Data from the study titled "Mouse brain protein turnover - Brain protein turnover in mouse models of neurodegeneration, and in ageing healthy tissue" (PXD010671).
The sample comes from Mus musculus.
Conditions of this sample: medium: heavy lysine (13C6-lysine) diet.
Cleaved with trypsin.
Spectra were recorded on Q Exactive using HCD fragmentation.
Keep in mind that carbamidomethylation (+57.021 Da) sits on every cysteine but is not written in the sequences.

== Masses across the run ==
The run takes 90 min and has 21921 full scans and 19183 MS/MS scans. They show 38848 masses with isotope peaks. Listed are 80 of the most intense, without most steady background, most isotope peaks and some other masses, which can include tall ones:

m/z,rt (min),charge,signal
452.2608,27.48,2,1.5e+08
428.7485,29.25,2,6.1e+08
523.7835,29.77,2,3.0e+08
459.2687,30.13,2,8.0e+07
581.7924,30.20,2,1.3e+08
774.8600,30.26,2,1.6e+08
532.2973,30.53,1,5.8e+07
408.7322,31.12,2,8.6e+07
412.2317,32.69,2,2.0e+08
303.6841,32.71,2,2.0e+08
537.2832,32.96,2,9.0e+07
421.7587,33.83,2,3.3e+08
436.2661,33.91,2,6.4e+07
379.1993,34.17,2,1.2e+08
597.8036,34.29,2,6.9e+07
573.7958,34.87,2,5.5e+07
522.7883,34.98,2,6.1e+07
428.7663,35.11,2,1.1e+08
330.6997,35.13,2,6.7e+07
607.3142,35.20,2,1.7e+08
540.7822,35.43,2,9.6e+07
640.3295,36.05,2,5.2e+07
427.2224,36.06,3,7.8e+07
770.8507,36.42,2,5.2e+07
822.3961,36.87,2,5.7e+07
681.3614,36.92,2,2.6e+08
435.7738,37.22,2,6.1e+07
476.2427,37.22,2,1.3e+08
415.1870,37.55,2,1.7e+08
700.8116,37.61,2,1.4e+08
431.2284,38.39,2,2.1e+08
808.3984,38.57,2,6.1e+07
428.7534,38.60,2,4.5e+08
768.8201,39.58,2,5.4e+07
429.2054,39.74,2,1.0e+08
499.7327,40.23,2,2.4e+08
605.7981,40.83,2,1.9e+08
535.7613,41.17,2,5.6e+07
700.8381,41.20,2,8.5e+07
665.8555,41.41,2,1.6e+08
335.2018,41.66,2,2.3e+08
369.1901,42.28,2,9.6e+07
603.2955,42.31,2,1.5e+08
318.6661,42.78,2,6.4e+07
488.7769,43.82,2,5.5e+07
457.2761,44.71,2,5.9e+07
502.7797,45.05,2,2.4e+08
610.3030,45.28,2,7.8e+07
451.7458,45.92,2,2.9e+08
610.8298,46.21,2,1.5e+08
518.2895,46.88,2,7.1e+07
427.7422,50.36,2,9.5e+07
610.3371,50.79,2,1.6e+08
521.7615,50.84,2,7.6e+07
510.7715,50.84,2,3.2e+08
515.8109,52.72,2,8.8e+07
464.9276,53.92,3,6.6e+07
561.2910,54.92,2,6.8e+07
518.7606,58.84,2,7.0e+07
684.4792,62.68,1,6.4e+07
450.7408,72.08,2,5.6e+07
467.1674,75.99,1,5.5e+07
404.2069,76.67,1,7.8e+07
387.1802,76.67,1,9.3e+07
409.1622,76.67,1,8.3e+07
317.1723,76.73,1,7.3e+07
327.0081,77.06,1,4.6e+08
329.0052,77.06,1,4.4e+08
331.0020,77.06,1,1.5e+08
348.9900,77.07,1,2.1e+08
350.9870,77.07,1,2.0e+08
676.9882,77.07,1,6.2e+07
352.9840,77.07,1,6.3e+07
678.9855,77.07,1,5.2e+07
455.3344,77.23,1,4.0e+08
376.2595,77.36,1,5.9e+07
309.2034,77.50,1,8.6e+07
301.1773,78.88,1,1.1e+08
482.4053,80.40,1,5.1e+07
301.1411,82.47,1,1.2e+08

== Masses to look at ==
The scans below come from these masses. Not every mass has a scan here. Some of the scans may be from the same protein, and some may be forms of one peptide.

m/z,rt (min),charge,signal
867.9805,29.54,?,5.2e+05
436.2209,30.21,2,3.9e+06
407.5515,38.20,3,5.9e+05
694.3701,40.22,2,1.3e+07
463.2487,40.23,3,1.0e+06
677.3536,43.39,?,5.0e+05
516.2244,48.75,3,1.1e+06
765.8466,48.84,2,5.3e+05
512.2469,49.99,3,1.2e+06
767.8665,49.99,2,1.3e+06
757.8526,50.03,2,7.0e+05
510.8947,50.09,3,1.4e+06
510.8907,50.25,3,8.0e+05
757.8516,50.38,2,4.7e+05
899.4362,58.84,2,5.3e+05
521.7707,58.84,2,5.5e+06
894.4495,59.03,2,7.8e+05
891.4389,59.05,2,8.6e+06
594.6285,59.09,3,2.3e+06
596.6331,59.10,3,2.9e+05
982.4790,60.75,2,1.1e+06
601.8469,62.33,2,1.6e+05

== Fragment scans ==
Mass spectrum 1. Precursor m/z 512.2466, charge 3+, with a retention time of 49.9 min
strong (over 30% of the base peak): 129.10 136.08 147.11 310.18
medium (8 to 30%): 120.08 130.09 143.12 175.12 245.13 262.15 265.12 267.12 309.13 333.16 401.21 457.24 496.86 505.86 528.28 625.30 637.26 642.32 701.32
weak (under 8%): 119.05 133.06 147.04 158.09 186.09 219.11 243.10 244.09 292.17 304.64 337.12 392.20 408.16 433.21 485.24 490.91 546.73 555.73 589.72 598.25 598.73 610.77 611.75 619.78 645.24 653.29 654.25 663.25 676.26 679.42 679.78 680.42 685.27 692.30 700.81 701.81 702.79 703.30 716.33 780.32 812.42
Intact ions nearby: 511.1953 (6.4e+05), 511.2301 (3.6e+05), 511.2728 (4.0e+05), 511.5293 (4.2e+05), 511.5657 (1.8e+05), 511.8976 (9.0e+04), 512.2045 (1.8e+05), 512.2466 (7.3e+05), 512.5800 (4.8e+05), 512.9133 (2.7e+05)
Proposed peptide: [+42.0106]-MYKEEGLNAFYK (0.85)
Protein: Solute carrier family 25 member 3 (Slc25a3, Q8VEM8)
Assigned peaks: imm F = 120.08 | y1-18 = 129.10 | y1-17 = 130.09 | imm Y = 136.08 | y1 = 147.11 | NA-28 internal = 158.09 | NA internal = 186.09 | AF internal = 219.11 | y2-18 = 292.17 | a2 = 309.13 | y2 = 310.18 | NAF internal = 333.16 | b2 = 337.12 | y3 = 457.24 | y4 = 528.28 | y5-17 = 625.30 | y5 = 642.32 | b6 = 780.32 | y7 = 812.42

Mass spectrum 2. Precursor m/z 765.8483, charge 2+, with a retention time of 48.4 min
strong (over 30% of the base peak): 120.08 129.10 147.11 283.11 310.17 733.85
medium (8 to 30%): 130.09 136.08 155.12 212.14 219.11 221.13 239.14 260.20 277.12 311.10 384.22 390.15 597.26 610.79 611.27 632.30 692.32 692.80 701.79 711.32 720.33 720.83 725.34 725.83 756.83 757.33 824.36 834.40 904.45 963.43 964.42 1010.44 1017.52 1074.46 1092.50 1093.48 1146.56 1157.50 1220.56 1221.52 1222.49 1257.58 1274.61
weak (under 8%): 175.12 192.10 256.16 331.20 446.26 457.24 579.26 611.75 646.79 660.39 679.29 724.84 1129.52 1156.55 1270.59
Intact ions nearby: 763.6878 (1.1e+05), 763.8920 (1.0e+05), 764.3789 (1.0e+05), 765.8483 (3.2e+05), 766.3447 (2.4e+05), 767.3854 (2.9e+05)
Against scan 1, the neutral mass is about 4.04 Da lighter. Recurring here: scan 1's y1, y2 and y3.
Proposed peptide: M[+15.9949]YKEEGLNAFYK + a sodium ion in place of a proton (+21.982 Da) (site open) (0.90)
Protein: Solute carrier family 25 member 3 (Slc25a3, Q8VEM8)
Assigned peaks: imm F = 120.08 | y1-18 = 129.10 | y1-17 = 130.09 | imm Y = 136.08 | y1 = 147.11 | a2 = 283.11 | y2 = 310.17 | b2 = 311.10 | y3 = 457.24 | y10^2 = 610.79 | b10^2 = 611.27 | y11^2 = 692.32 | b11^2 = 692.80 | prec-64^2 = 733.85 | prec-18^2 = 756.83 | prec-17^2 = 757.33 | b9 = 1074.46 | y9 = 1092.50 | b10 = 1221.52

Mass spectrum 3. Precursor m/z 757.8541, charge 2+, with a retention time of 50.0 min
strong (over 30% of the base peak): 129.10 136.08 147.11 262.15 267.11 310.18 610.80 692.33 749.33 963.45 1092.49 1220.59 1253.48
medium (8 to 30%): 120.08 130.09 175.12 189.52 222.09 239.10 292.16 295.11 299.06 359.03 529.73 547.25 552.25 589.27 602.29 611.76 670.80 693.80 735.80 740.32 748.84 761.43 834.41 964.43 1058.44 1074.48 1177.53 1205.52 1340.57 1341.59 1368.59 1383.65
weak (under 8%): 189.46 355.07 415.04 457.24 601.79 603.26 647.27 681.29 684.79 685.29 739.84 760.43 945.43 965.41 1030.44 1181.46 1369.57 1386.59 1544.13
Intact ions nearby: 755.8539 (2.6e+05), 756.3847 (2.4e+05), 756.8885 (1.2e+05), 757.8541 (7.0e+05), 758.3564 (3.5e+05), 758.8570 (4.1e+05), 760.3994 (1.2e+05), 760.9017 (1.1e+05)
Proposed peptide: no peptide assigned

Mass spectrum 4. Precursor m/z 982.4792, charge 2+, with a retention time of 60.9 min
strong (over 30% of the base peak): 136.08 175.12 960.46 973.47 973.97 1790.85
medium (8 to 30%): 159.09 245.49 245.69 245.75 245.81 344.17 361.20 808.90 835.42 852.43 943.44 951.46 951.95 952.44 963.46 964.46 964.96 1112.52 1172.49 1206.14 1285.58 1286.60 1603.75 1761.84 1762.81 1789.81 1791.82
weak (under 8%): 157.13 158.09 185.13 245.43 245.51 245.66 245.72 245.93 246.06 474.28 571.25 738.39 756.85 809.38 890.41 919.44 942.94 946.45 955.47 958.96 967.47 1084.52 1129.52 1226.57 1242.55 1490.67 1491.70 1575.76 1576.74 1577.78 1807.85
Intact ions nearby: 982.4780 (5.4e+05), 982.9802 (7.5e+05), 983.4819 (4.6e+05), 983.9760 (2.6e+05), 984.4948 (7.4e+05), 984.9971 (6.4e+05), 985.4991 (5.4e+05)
Proposed peptide: ALYSNILGEENTYLWR plus a sodium ion in place of a proton (+21.982 Da), site not determined (0.40)
Protein: Solute carrier family 25 member 3 (Slc25a3, Q8VEM8), if the peptide is right
Assigned peaks: imm Y = 136.08 | a2 = 157.13 | y1-17 = 158.09 | imm W = 159.09 | y1 = 175.12 | b2 = 185.13 | y2-17 = 344.17 | y2 = 361.20 | y3 = 474.28 | y5 = 738.39 | y12-17^2 = 756.85 | y13^2 = 808.90 | y6-17 = 835.42 | y6 = 852.43 | y14^2 = 890.41 | y7-18 = 963.46 | y7-17 = 964.46 | prec-18^2 = 973.47 | prec-17^2 = 973.97 | a10 = 1084.52 | b10 = 1112.52 | y9-17 = 1172.49 | b11 = 1226.57 | y10-17 = 1285.58 | b13 = 1490.67 | a14 = 1575.76 | b14 = 1603.75 | y14-18 = 1761.84 | y14-17 = 1762.81 | b15 = 1789.81

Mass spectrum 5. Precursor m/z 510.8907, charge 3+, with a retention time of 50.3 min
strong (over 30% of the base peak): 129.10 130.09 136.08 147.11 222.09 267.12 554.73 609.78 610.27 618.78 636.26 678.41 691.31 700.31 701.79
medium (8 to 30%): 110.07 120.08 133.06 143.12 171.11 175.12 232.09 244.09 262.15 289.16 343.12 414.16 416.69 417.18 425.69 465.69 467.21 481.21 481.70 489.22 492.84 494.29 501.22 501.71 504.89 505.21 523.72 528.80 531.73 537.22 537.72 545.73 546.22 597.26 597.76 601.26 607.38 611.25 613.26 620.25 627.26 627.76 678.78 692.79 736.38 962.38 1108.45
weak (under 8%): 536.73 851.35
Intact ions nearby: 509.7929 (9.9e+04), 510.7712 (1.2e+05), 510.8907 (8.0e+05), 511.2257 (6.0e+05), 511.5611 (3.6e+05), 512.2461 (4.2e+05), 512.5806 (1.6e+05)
Same neutral mass as scan 2, in a different charge state, but 2 min later. A modification may sit on another residue here, which would move the fragments between the two sites. Shared peaks include that scan's b10^2, b11^2 and y1.
Proposed peptide: MYKEEGLNAFYK, carrying a calcium ion in place of two protons (+37.947 Da) at an undetermined site (0.90)
Protein: Solute carrier family 25 member 3 (Slc25a3, Q8VEM8)
Assigned peaks: imm F = 120.08 | y1-18 = 129.10 | y1-17 = 130.09 | imm Y = 136.08 | GL-28 internal = 143.12 | y1 = 147.11 | GL internal = 171.11 | a2 = 267.12 | y11^3 = 467.21 | y8-18^2 = 481.21 | y8-17^2 = 481.70 | prec-18^3 = 504.89 | prec-17^3 = 505.21 | b9^2 = 537.72 | y9-18^2 = 545.73 | y9-17^2 = 546.22 | y9^2 = 554.73 | y10-18^2 = 609.78 | y10-17^2 = 610.27 | b10^2 = 611.25 | y10^2 = 618.78 | y11-18^2 = 691.31 | b11^2 = 692.79 | y11^2 = 700.31 | y8-17 = 962.38 | y9 = 1108.45

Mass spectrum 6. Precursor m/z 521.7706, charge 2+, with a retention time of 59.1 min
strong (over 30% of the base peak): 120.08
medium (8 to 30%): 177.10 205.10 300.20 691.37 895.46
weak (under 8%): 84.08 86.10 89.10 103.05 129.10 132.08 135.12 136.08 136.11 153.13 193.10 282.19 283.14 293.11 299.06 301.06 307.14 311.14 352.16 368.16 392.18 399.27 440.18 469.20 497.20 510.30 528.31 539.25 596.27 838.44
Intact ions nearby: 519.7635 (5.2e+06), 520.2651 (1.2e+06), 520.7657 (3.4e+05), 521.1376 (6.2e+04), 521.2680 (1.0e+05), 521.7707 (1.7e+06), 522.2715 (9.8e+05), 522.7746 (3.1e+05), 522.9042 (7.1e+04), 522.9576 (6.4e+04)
Proposed peptide: FGFYEVFK[+6.0201] (0.99)
Protein: Solute carrier family 25 member 3 (Slc25a3, Q8VEM8)
Assigned peaks: imm F = 120.08 | y1-18 = 135.12 | imm Y = 136.08 | y1-17 = 136.11 | y1 = 153.13 | a2 = 177.10 | b2 = 205.10 | y2-18 = 282.19 | FY-28 internal = 283.14 | YE internal = 293.11 | y2 = 300.20 | FY internal = 311.14 | b3 = 352.16 | GFY internal = 368.16 | YEV internal = 392.18 | y3 = 399.27 | FYE internal = 440.18 | GFYE internal = 497.20 | y4-18 = 510.30 | y4 = 528.31 | FYEV internal = 539.25 | y5 = 691.37 | y6 = 838.44 | y7 = 895.46

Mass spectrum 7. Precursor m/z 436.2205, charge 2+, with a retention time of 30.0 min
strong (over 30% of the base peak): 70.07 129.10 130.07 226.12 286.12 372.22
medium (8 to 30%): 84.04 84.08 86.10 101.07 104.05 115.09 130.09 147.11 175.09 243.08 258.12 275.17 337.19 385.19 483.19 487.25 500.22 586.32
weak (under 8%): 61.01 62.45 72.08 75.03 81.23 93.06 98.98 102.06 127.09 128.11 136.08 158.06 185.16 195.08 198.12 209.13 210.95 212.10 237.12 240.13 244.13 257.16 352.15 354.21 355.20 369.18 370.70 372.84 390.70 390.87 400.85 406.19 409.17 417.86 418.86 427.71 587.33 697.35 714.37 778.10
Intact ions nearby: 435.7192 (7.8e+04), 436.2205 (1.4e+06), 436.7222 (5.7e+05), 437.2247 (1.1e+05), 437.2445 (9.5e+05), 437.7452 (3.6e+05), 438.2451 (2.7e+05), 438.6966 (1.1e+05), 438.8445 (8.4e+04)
Proposed peptide: [+26.0157]-MQVDPQK (0.90)
Protein: Solute carrier family 25 member 3 (Slc25a3, Q8VEM8)
Assigned peaks: imm P = 70.07 | imm V = 72.08 | imm Q-17 = 84.04 | imm K-17 = 84.08 | imm Q = 101.07 | imm M = 104.05 | y1-18 = 129.10 | a1 = 130.07 | y1-17 = 130.09 | y1 = 147.11 | b1 = 158.06 | PQ-28 internal = 198.12 | PQ internal = 226.12 | y4^2 = 244.13 | y2-18 = 257.16 | a2 = 258.12 | y2 = 275.17 | b2 = 286.12 | y3-18 = 354.21 | y3-17 = 355.20 | y3 = 372.22 | b3 = 385.19 | prec-17^2 = 427.71 | b4-17 = 483.19 | y4 = 487.25 | b4 = 500.22 | y5 = 586.32 | y6-17 = 697.35 | y6 = 714.37

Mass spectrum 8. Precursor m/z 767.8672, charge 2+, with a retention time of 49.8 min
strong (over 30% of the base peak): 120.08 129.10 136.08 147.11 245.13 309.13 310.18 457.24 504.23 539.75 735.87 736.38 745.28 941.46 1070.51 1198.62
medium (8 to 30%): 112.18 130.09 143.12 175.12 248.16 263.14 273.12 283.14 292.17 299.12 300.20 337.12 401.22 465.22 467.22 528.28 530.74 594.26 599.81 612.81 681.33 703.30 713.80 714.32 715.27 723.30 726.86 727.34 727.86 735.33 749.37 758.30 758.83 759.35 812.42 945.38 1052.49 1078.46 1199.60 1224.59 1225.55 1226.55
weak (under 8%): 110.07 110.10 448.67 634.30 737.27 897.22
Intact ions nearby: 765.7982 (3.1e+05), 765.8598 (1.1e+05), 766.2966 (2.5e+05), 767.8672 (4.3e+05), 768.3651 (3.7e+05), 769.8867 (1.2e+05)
The same neutral mass as scan 1, in a different charge state and at about the same time. Shared peaks include that scan's b2, y1, y2, y3, y4 and y7.
Proposed peptide: [+42.0106]-MYKEEGLNAFYK (0.75)
Protein: Solute carrier family 25 member 3 (Slc25a3, Q8VEM8), if the peptide is right
Assigned peaks: imm F = 120.08 | y1-18 = 129.10 | y1-17 = 130.09 | imm Y = 136.08 | y1 = 147.11 | y2-18 = 292.17 | a2 = 309.13 | y2 = 310.18 | b2 = 337.12 | y3 = 457.24 | b3 = 465.22 | b8^2 = 504.23 | y4 = 528.28 | b9-18^2 = 530.74 | b9^2 = 539.75 | b4 = 594.26 | y10^2 = 599.81 | y11^2 = 681.33 | b5 = 723.30 | prec-17^2 = 759.35 | y7 = 812.42 | y8 = 941.46 | y9-18 = 1052.49 | y9 = 1070.51 | y10 = 1198.62 | b10 = 1225.55 | b10 M+1 = 1226.55

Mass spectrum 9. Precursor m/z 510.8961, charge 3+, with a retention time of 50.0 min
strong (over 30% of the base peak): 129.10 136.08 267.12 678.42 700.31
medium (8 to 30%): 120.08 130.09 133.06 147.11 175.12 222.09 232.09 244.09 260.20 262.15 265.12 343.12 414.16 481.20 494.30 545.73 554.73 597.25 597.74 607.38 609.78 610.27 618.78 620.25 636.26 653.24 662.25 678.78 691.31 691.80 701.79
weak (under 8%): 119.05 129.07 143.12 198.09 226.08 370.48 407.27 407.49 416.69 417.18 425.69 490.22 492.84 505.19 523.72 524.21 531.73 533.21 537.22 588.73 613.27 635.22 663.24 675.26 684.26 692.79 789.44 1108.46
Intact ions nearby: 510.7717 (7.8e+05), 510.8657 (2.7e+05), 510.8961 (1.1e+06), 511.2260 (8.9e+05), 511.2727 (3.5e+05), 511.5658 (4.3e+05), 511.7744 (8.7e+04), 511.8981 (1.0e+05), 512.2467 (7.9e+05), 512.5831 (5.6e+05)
Proposed peptide: MYKEEGLNAFYK with a potassium ion in place of a proton (+37.956 Da) (unlocalised) (0.40)
Protein: Solute carrier family 25 member 3 (Slc25a3, Q8VEM8), if the peptide is right
Assigned peaks: imm F = 120.08 | y1-18 = 129.10 | y1-17 = 130.09 | imm Y = 136.08 | y1 = 147.11 | a2 = 267.12 | y8-18^2 = 481.20 | y8^2 = 490.22 | y9-18^2 = 545.73 | y9^2 = 554.73 | y10-18^2 = 609.78 | y10-17^2 = 610.27 | y10^2 = 618.78 | b11-17^2 = 684.26 | y11-18^2 = 691.31 | y11-17^2 = 691.80 | b11^2 = 692.79 | y11^2 = 700.31 | y9 = 1108.46

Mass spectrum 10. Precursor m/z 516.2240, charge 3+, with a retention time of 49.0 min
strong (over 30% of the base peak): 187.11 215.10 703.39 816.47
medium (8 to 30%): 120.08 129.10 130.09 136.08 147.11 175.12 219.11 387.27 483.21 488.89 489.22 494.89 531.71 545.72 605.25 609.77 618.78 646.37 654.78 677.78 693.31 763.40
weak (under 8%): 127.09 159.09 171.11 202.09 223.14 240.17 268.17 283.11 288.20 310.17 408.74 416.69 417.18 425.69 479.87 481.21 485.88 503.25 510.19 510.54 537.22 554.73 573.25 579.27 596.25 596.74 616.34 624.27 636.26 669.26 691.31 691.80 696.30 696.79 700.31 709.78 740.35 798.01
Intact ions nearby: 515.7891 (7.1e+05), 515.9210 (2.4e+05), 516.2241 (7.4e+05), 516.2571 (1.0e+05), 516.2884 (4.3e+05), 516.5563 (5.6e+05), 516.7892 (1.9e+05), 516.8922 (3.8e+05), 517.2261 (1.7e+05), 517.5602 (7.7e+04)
Against scan 5, this peptide measures about 16.00 Da heavier. Shared peaks include scan 5's y1, y9^2, y10^2 and y11^2.
Proposed peptide: M[+15.9949]YKEEGLNAFYK with a calcium ion in place of two protons (+37.947 Da); the site is not settled (0.90)
Protein: Solute carrier family 25 member 3 (Slc25a3, Q8VEM8)
Assigned peaks: imm F = 120.08 | y1-18 = 129.10 | y1-17 = 130.09 | imm Y = 136.08 | y1 = 147.11 | a2 = 283.11 | y2 = 310.17 | y8-18^2 = 481.21 | prec-64^3 = 494.89 | b8^2 = 510.19 | prec-17^3 = 510.54 | y9-18^2 = 545.72 | y9^2 = 554.73 | y10-18^2 = 609.77 | y10^2 = 618.78 | y11-18^2 = 691.31 | y11-17^2 = 691.80 | y11^2 = 700.31

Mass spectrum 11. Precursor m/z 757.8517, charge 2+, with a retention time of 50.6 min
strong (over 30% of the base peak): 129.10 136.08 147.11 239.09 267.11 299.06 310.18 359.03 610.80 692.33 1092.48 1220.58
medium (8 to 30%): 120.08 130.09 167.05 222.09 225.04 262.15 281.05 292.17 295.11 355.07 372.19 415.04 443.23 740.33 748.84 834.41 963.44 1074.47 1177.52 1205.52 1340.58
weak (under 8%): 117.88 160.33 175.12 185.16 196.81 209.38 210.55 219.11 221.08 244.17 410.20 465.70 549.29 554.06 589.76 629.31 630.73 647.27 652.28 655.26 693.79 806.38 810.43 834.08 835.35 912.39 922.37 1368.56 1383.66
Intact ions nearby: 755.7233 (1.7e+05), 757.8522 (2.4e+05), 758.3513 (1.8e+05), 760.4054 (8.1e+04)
Relative to scan 2, this peptide measures about 15.99 Da lighter. The peaks in common include that scan's y1, y2, y9, y10^2 and y11^2. Moved by the same mass: scan 2's b2 to 295.11, b10 to 1205.52.
Proposed peptide: MYKEEGLNAFYK plus a sodium ion in place of a proton (+21.982 Da), site not determined (0.90)
Protein: Solute carrier family 25 member 3 (Slc25a3, Q8VEM8)
Assigned peaks: imm F = 120.08 | y1-18 = 129.10 | y1-17 = 130.09 | imm Y = 136.08 | y1 = 147.11 | AF internal = 219.11 | a2 = 267.11 | y2-18 = 292.17 | b2 = 295.11 | y2 = 310.18 | y10^2 = 610.80 | y11^2 = 692.33 | prec-18^2 = 748.84 | y8 = 963.44 | y9-18 = 1074.47 | y9 = 1092.48 | a10 = 1177.52 | b10 = 1205.52 | y10 = 1220.58 | a11 = 1340.58 | b11 = 1368.56 | y11 = 1383.66

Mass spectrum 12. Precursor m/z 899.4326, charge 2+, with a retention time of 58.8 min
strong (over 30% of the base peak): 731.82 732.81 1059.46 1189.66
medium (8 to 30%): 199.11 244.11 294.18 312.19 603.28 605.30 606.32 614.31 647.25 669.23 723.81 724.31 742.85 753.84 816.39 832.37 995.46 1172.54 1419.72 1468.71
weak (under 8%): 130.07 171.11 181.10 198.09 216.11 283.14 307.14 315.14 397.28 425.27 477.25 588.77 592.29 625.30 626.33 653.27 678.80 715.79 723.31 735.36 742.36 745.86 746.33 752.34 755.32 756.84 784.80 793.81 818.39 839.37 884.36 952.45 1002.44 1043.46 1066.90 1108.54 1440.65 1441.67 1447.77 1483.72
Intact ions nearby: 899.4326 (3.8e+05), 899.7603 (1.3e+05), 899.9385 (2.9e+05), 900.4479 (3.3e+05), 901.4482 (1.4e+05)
Proposed peptide: GWAPTLIGYSM[+15.9949]QGLCK (0.99)
Protein: Solute carrier family 25 member 3 (Slc25a3, Q8VEM8)
Assigned peaks: a2 = 216.11 | b2 = 244.11 | y2 = 307.14 | b3 = 315.14 | y4 = 477.25 | y5 = 605.30 | b6 = 626.33 | y13^2 = 742.36 | y6 = 752.34 | y7 = 839.37 | y9-64 = 995.46 | y8 = 1002.44 | y9 = 1059.46 | y10-64 = 1108.54 | y10 = 1172.54 | y13-64 = 1419.72 | y13 = 1483.72

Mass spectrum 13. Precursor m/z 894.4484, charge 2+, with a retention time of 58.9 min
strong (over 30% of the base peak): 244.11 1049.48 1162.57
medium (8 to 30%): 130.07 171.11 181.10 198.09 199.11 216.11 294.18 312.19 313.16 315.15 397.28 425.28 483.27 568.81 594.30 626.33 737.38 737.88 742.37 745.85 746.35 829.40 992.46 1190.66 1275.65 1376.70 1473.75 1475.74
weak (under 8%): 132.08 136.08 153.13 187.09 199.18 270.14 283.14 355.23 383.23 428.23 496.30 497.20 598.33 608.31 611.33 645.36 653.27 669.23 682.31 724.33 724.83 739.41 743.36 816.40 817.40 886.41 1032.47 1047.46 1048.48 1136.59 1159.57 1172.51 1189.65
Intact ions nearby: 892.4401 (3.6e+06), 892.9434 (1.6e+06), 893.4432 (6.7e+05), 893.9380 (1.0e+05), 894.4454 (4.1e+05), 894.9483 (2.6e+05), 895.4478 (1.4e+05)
Against scan 12, this peptide measures about 9.97 Da lighter. Shared peaks include that scan's b2, b3 and b6. Moved by the same mass: that scan's y6 to 742.37, y7 to 829.40, y8 to 992.46, y9 to 1049.48, y10 to 1162.57.
Proposed peptide: GWAPTLIGYSMQGLCK[+6.0201] (0.99)
Protein: Solute carrier family 25 member 3 (Slc25a3, Q8VEM8)
Assigned peaks: imm Y = 136.08 | y1 = 153.13 | IG internal = 171.11 | PT-18 internal = 181.10 | PT internal = 199.11 | a2 = 216.11 | b2 = 244.11 | APT internal = 270.14 | PTL-18 internal = 294.18 | PTL internal = 312.19 | y2 = 313.16 | b3 = 315.15 | APTL internal = 383.23 | PTLI internal = 425.28 | y4 = 483.27 | y5-17 = 594.30 | b6-18 = 608.31 | y5 = 611.33 | b6 = 626.33 | PTLIGY internal = 645.36 | y13^2 = 737.38 | y13^2 M+1 = 737.88 | b7 = 739.41 | y6 = 742.37 | y7 = 829.40 | y8 = 992.46 | y9 = 1049.48 | y10 = 1162.57 | y11 = 1275.65 | y12 = 1376.70 | y13 = 1473.75 | b14 = 1475.74

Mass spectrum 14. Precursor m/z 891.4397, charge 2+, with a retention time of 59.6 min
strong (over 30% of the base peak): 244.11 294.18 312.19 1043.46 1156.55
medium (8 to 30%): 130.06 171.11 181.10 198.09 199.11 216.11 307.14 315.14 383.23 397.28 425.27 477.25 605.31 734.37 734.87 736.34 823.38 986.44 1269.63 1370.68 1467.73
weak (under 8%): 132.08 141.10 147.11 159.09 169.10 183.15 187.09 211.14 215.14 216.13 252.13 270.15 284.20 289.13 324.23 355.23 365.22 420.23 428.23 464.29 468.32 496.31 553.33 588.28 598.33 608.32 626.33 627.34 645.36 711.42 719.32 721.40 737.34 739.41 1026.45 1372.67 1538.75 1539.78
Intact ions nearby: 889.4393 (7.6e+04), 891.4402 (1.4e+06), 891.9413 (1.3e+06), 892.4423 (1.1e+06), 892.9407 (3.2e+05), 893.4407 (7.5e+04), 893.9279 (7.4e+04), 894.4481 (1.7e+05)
Relative to scan 13, this peptide measures about 6.02 Da lighter. Recurring here: scan 13's b2, b3, b6 and b7. Shifted by that mass: that scan's y1 to 147.11, y2 to 307.14, y4 to 477.25, y5 to 605.31, y6 to 736.34.
Proposed peptide: GWAPTLIGYSMQGLCK (0.99)
Protein: Solute carrier family 25 member 3 (Slc25a3, Q8VEM8)
Assigned peaks: AP-28 internal = 141.10 | y1 = 147.11 | imm W = 159.09 | AP internal = 169.10 | IG internal = 171.11 | PT-18 internal = 181.10 | PT internal = 199.11 | TL internal = 215.14 | a2 = 216.11 | b2 = 244.11 | APT-18 internal = 252.13 | APT internal = 270.15 | LIG internal = 284.20 | y2-18 = 289.13 | PTL-18 internal = 294.18 | y2 = 307.14 | PTL internal = 312.19 | b3 = 315.14 | y3 = 420.23 | PTLI internal = 425.27 | y4 = 477.25 | y5-17 = 588.28 | a6 = 598.33 | y5 = 605.31 | b6-18 = 608.32 | b6 = 626.33 | PTLIGY internal = 645.36 | a7 = 711.42 | y6-17 = 719.32 | b7-18 = 721.40 | y13^2 = 734.37 | y13^2 M+1 = 734.87 | y6 = 736.34 | b7 = 739.41 | y7 = 823.38 | y8 = 986.44 | y9 = 1043.46 | y10 = 1156.55 | y11 = 1269.63 | y12 = 1370.68 | y13 = 1467.73

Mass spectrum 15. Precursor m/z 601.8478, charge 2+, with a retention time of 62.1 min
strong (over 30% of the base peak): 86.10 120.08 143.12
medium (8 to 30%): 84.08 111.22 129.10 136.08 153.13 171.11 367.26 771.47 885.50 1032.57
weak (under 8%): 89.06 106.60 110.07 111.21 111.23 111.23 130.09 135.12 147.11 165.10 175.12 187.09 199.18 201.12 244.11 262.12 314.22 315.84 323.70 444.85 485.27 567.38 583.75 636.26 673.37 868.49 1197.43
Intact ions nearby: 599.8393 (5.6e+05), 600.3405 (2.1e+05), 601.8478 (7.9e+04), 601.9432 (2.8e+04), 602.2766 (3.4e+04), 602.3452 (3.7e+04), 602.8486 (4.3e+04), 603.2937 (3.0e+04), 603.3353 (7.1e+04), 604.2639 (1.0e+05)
Proposed peptide: GIFNGFSITLK[+6.0201] (0.99)
Protein: Solute carrier family 25 member 3 (Slc25a3, Q8VEM8)
Assigned peaks: imm L/I = 86.10 | imm F = 120.08 | y1-18 = 135.12 | a2 = 143.12 | y1 = 153.13 | b2 = 171.11 | SI internal = 201.12 | FN internal = 262.12 | y3 = 367.26 | y5 = 567.38 | y7 = 771.47 | y8-17 = 868.49 | y8 = 885.50 | y9 = 1032.57

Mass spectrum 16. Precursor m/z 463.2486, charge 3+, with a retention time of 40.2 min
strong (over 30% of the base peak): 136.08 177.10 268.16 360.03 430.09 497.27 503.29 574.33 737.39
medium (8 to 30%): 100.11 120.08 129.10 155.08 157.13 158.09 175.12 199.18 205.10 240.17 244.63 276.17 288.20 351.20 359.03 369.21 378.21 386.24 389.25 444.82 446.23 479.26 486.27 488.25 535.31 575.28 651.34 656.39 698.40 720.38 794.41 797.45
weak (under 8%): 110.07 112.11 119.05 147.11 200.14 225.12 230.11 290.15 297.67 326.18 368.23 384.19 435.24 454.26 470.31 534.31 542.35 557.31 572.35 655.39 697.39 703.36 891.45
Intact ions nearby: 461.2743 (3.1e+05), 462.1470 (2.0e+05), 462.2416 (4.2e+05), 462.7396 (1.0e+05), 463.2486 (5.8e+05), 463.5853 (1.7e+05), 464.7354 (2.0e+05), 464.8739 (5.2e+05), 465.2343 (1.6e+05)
Proposed peptide: [+26.0157]-IQTQPGYANTLR (0.90)
Protein: Solute carrier family 25 member 3 (Slc25a3, Q8VEM8)
Assigned peaks: a1 = 112.11 | imm Y = 136.08 | PG internal = 155.08 | y1-17 = 158.09 | y1 = 175.12 | QT internal = 230.11 | a2 = 240.17 | b2 = 268.16 | y2 = 288.20 | b3-18 = 351.20 | b3 = 369.21 | TQPG internal = 384.19 | y3 = 389.25 | y8^2 = 446.23 | b4-18 = 479.26 | y4-17 = 486.27 | b4 = 497.27 | y4 = 503.29 | y5-17 = 557.31 | y5 = 574.33 | b6 = 651.34 | y6 = 737.39 | y7 = 794.41 | y8 = 891.45

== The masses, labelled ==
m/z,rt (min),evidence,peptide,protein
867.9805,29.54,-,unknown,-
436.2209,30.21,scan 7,[+26.0157]-MQVDPQK,Slc25a3
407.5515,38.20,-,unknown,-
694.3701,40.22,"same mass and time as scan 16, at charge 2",[+26.0157]-IQTQPGYANTLR,Slc25a3
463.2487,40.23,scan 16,[+26.0157]-IQTQPGYANTLR,Slc25a3
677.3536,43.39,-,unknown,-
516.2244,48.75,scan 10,M[+15.9949]YKEEGLNAFYK + a calcium ion in place of two protons (+37.947 Da) (site open),Slc25a3
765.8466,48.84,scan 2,"M[+15.9949]YKEEGLNAFYK plus a sodium ion in place of a proton (+21.982 Da), site not determined",Slc25a3
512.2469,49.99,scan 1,[+42.0106]-MYKEEGLNAFYK,Slc25a3
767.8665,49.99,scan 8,[+42.0106]-MYKEEGLNAFYK (uncertain),"Slc25a3, if the peptide is right"
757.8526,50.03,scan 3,unknown,-
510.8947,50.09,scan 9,"MYKEEGLNAFYK and a potassium ion in place of a proton (+37.956 Da), position not fixed by the fragments (only a guess)","Slc25a3, if the peptide is right"
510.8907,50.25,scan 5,"MYKEEGLNAFYK plus a calcium ion in place of two protons (+37.947 Da), site not determined",Slc25a3
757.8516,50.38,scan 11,MYKEEGLNAFYK with a sodium ion in place of a proton (+21.982 Da); the site is not settled,Slc25a3
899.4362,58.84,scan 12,GWAPTLIGYSM[+15.9949]QGLCK,Slc25a3
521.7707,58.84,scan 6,FGFYEVFK[+6.0201],Slc25a3
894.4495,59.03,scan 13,GWAPTLIGYSMQGLCK[+6.0201],Slc25a3
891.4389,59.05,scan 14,GWAPTLIGYSMQGLCK,Slc25a3
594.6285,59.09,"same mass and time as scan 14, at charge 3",GWAPTLIGYSMQGLCK,Slc25a3
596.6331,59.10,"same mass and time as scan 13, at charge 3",GWAPTLIGYSMQGLCK[+6.0201],Slc25a3
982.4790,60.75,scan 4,ALYSNILGEENTYLWR with a sodium ion in place of a proton (+21.982 Da) (unlocalised) (only a guess),"Slc25a3, if the peptide is right"
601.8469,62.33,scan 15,GIFNGFSITLK[+6.0201],Slc25a3

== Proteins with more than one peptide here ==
- Scans 1, 2, 5, 6, 7, 10, 11, 12, 13, 14, 15 and 16: 6 peptides of Solute carrier family 25 member 3 (Slc25a3, Q8VEM8). These scans cover residues 88-94, 97-107, 117-140, 185-196 and 202-213 of its 357 residues. Scans 4, 8 and 9 may belong here too.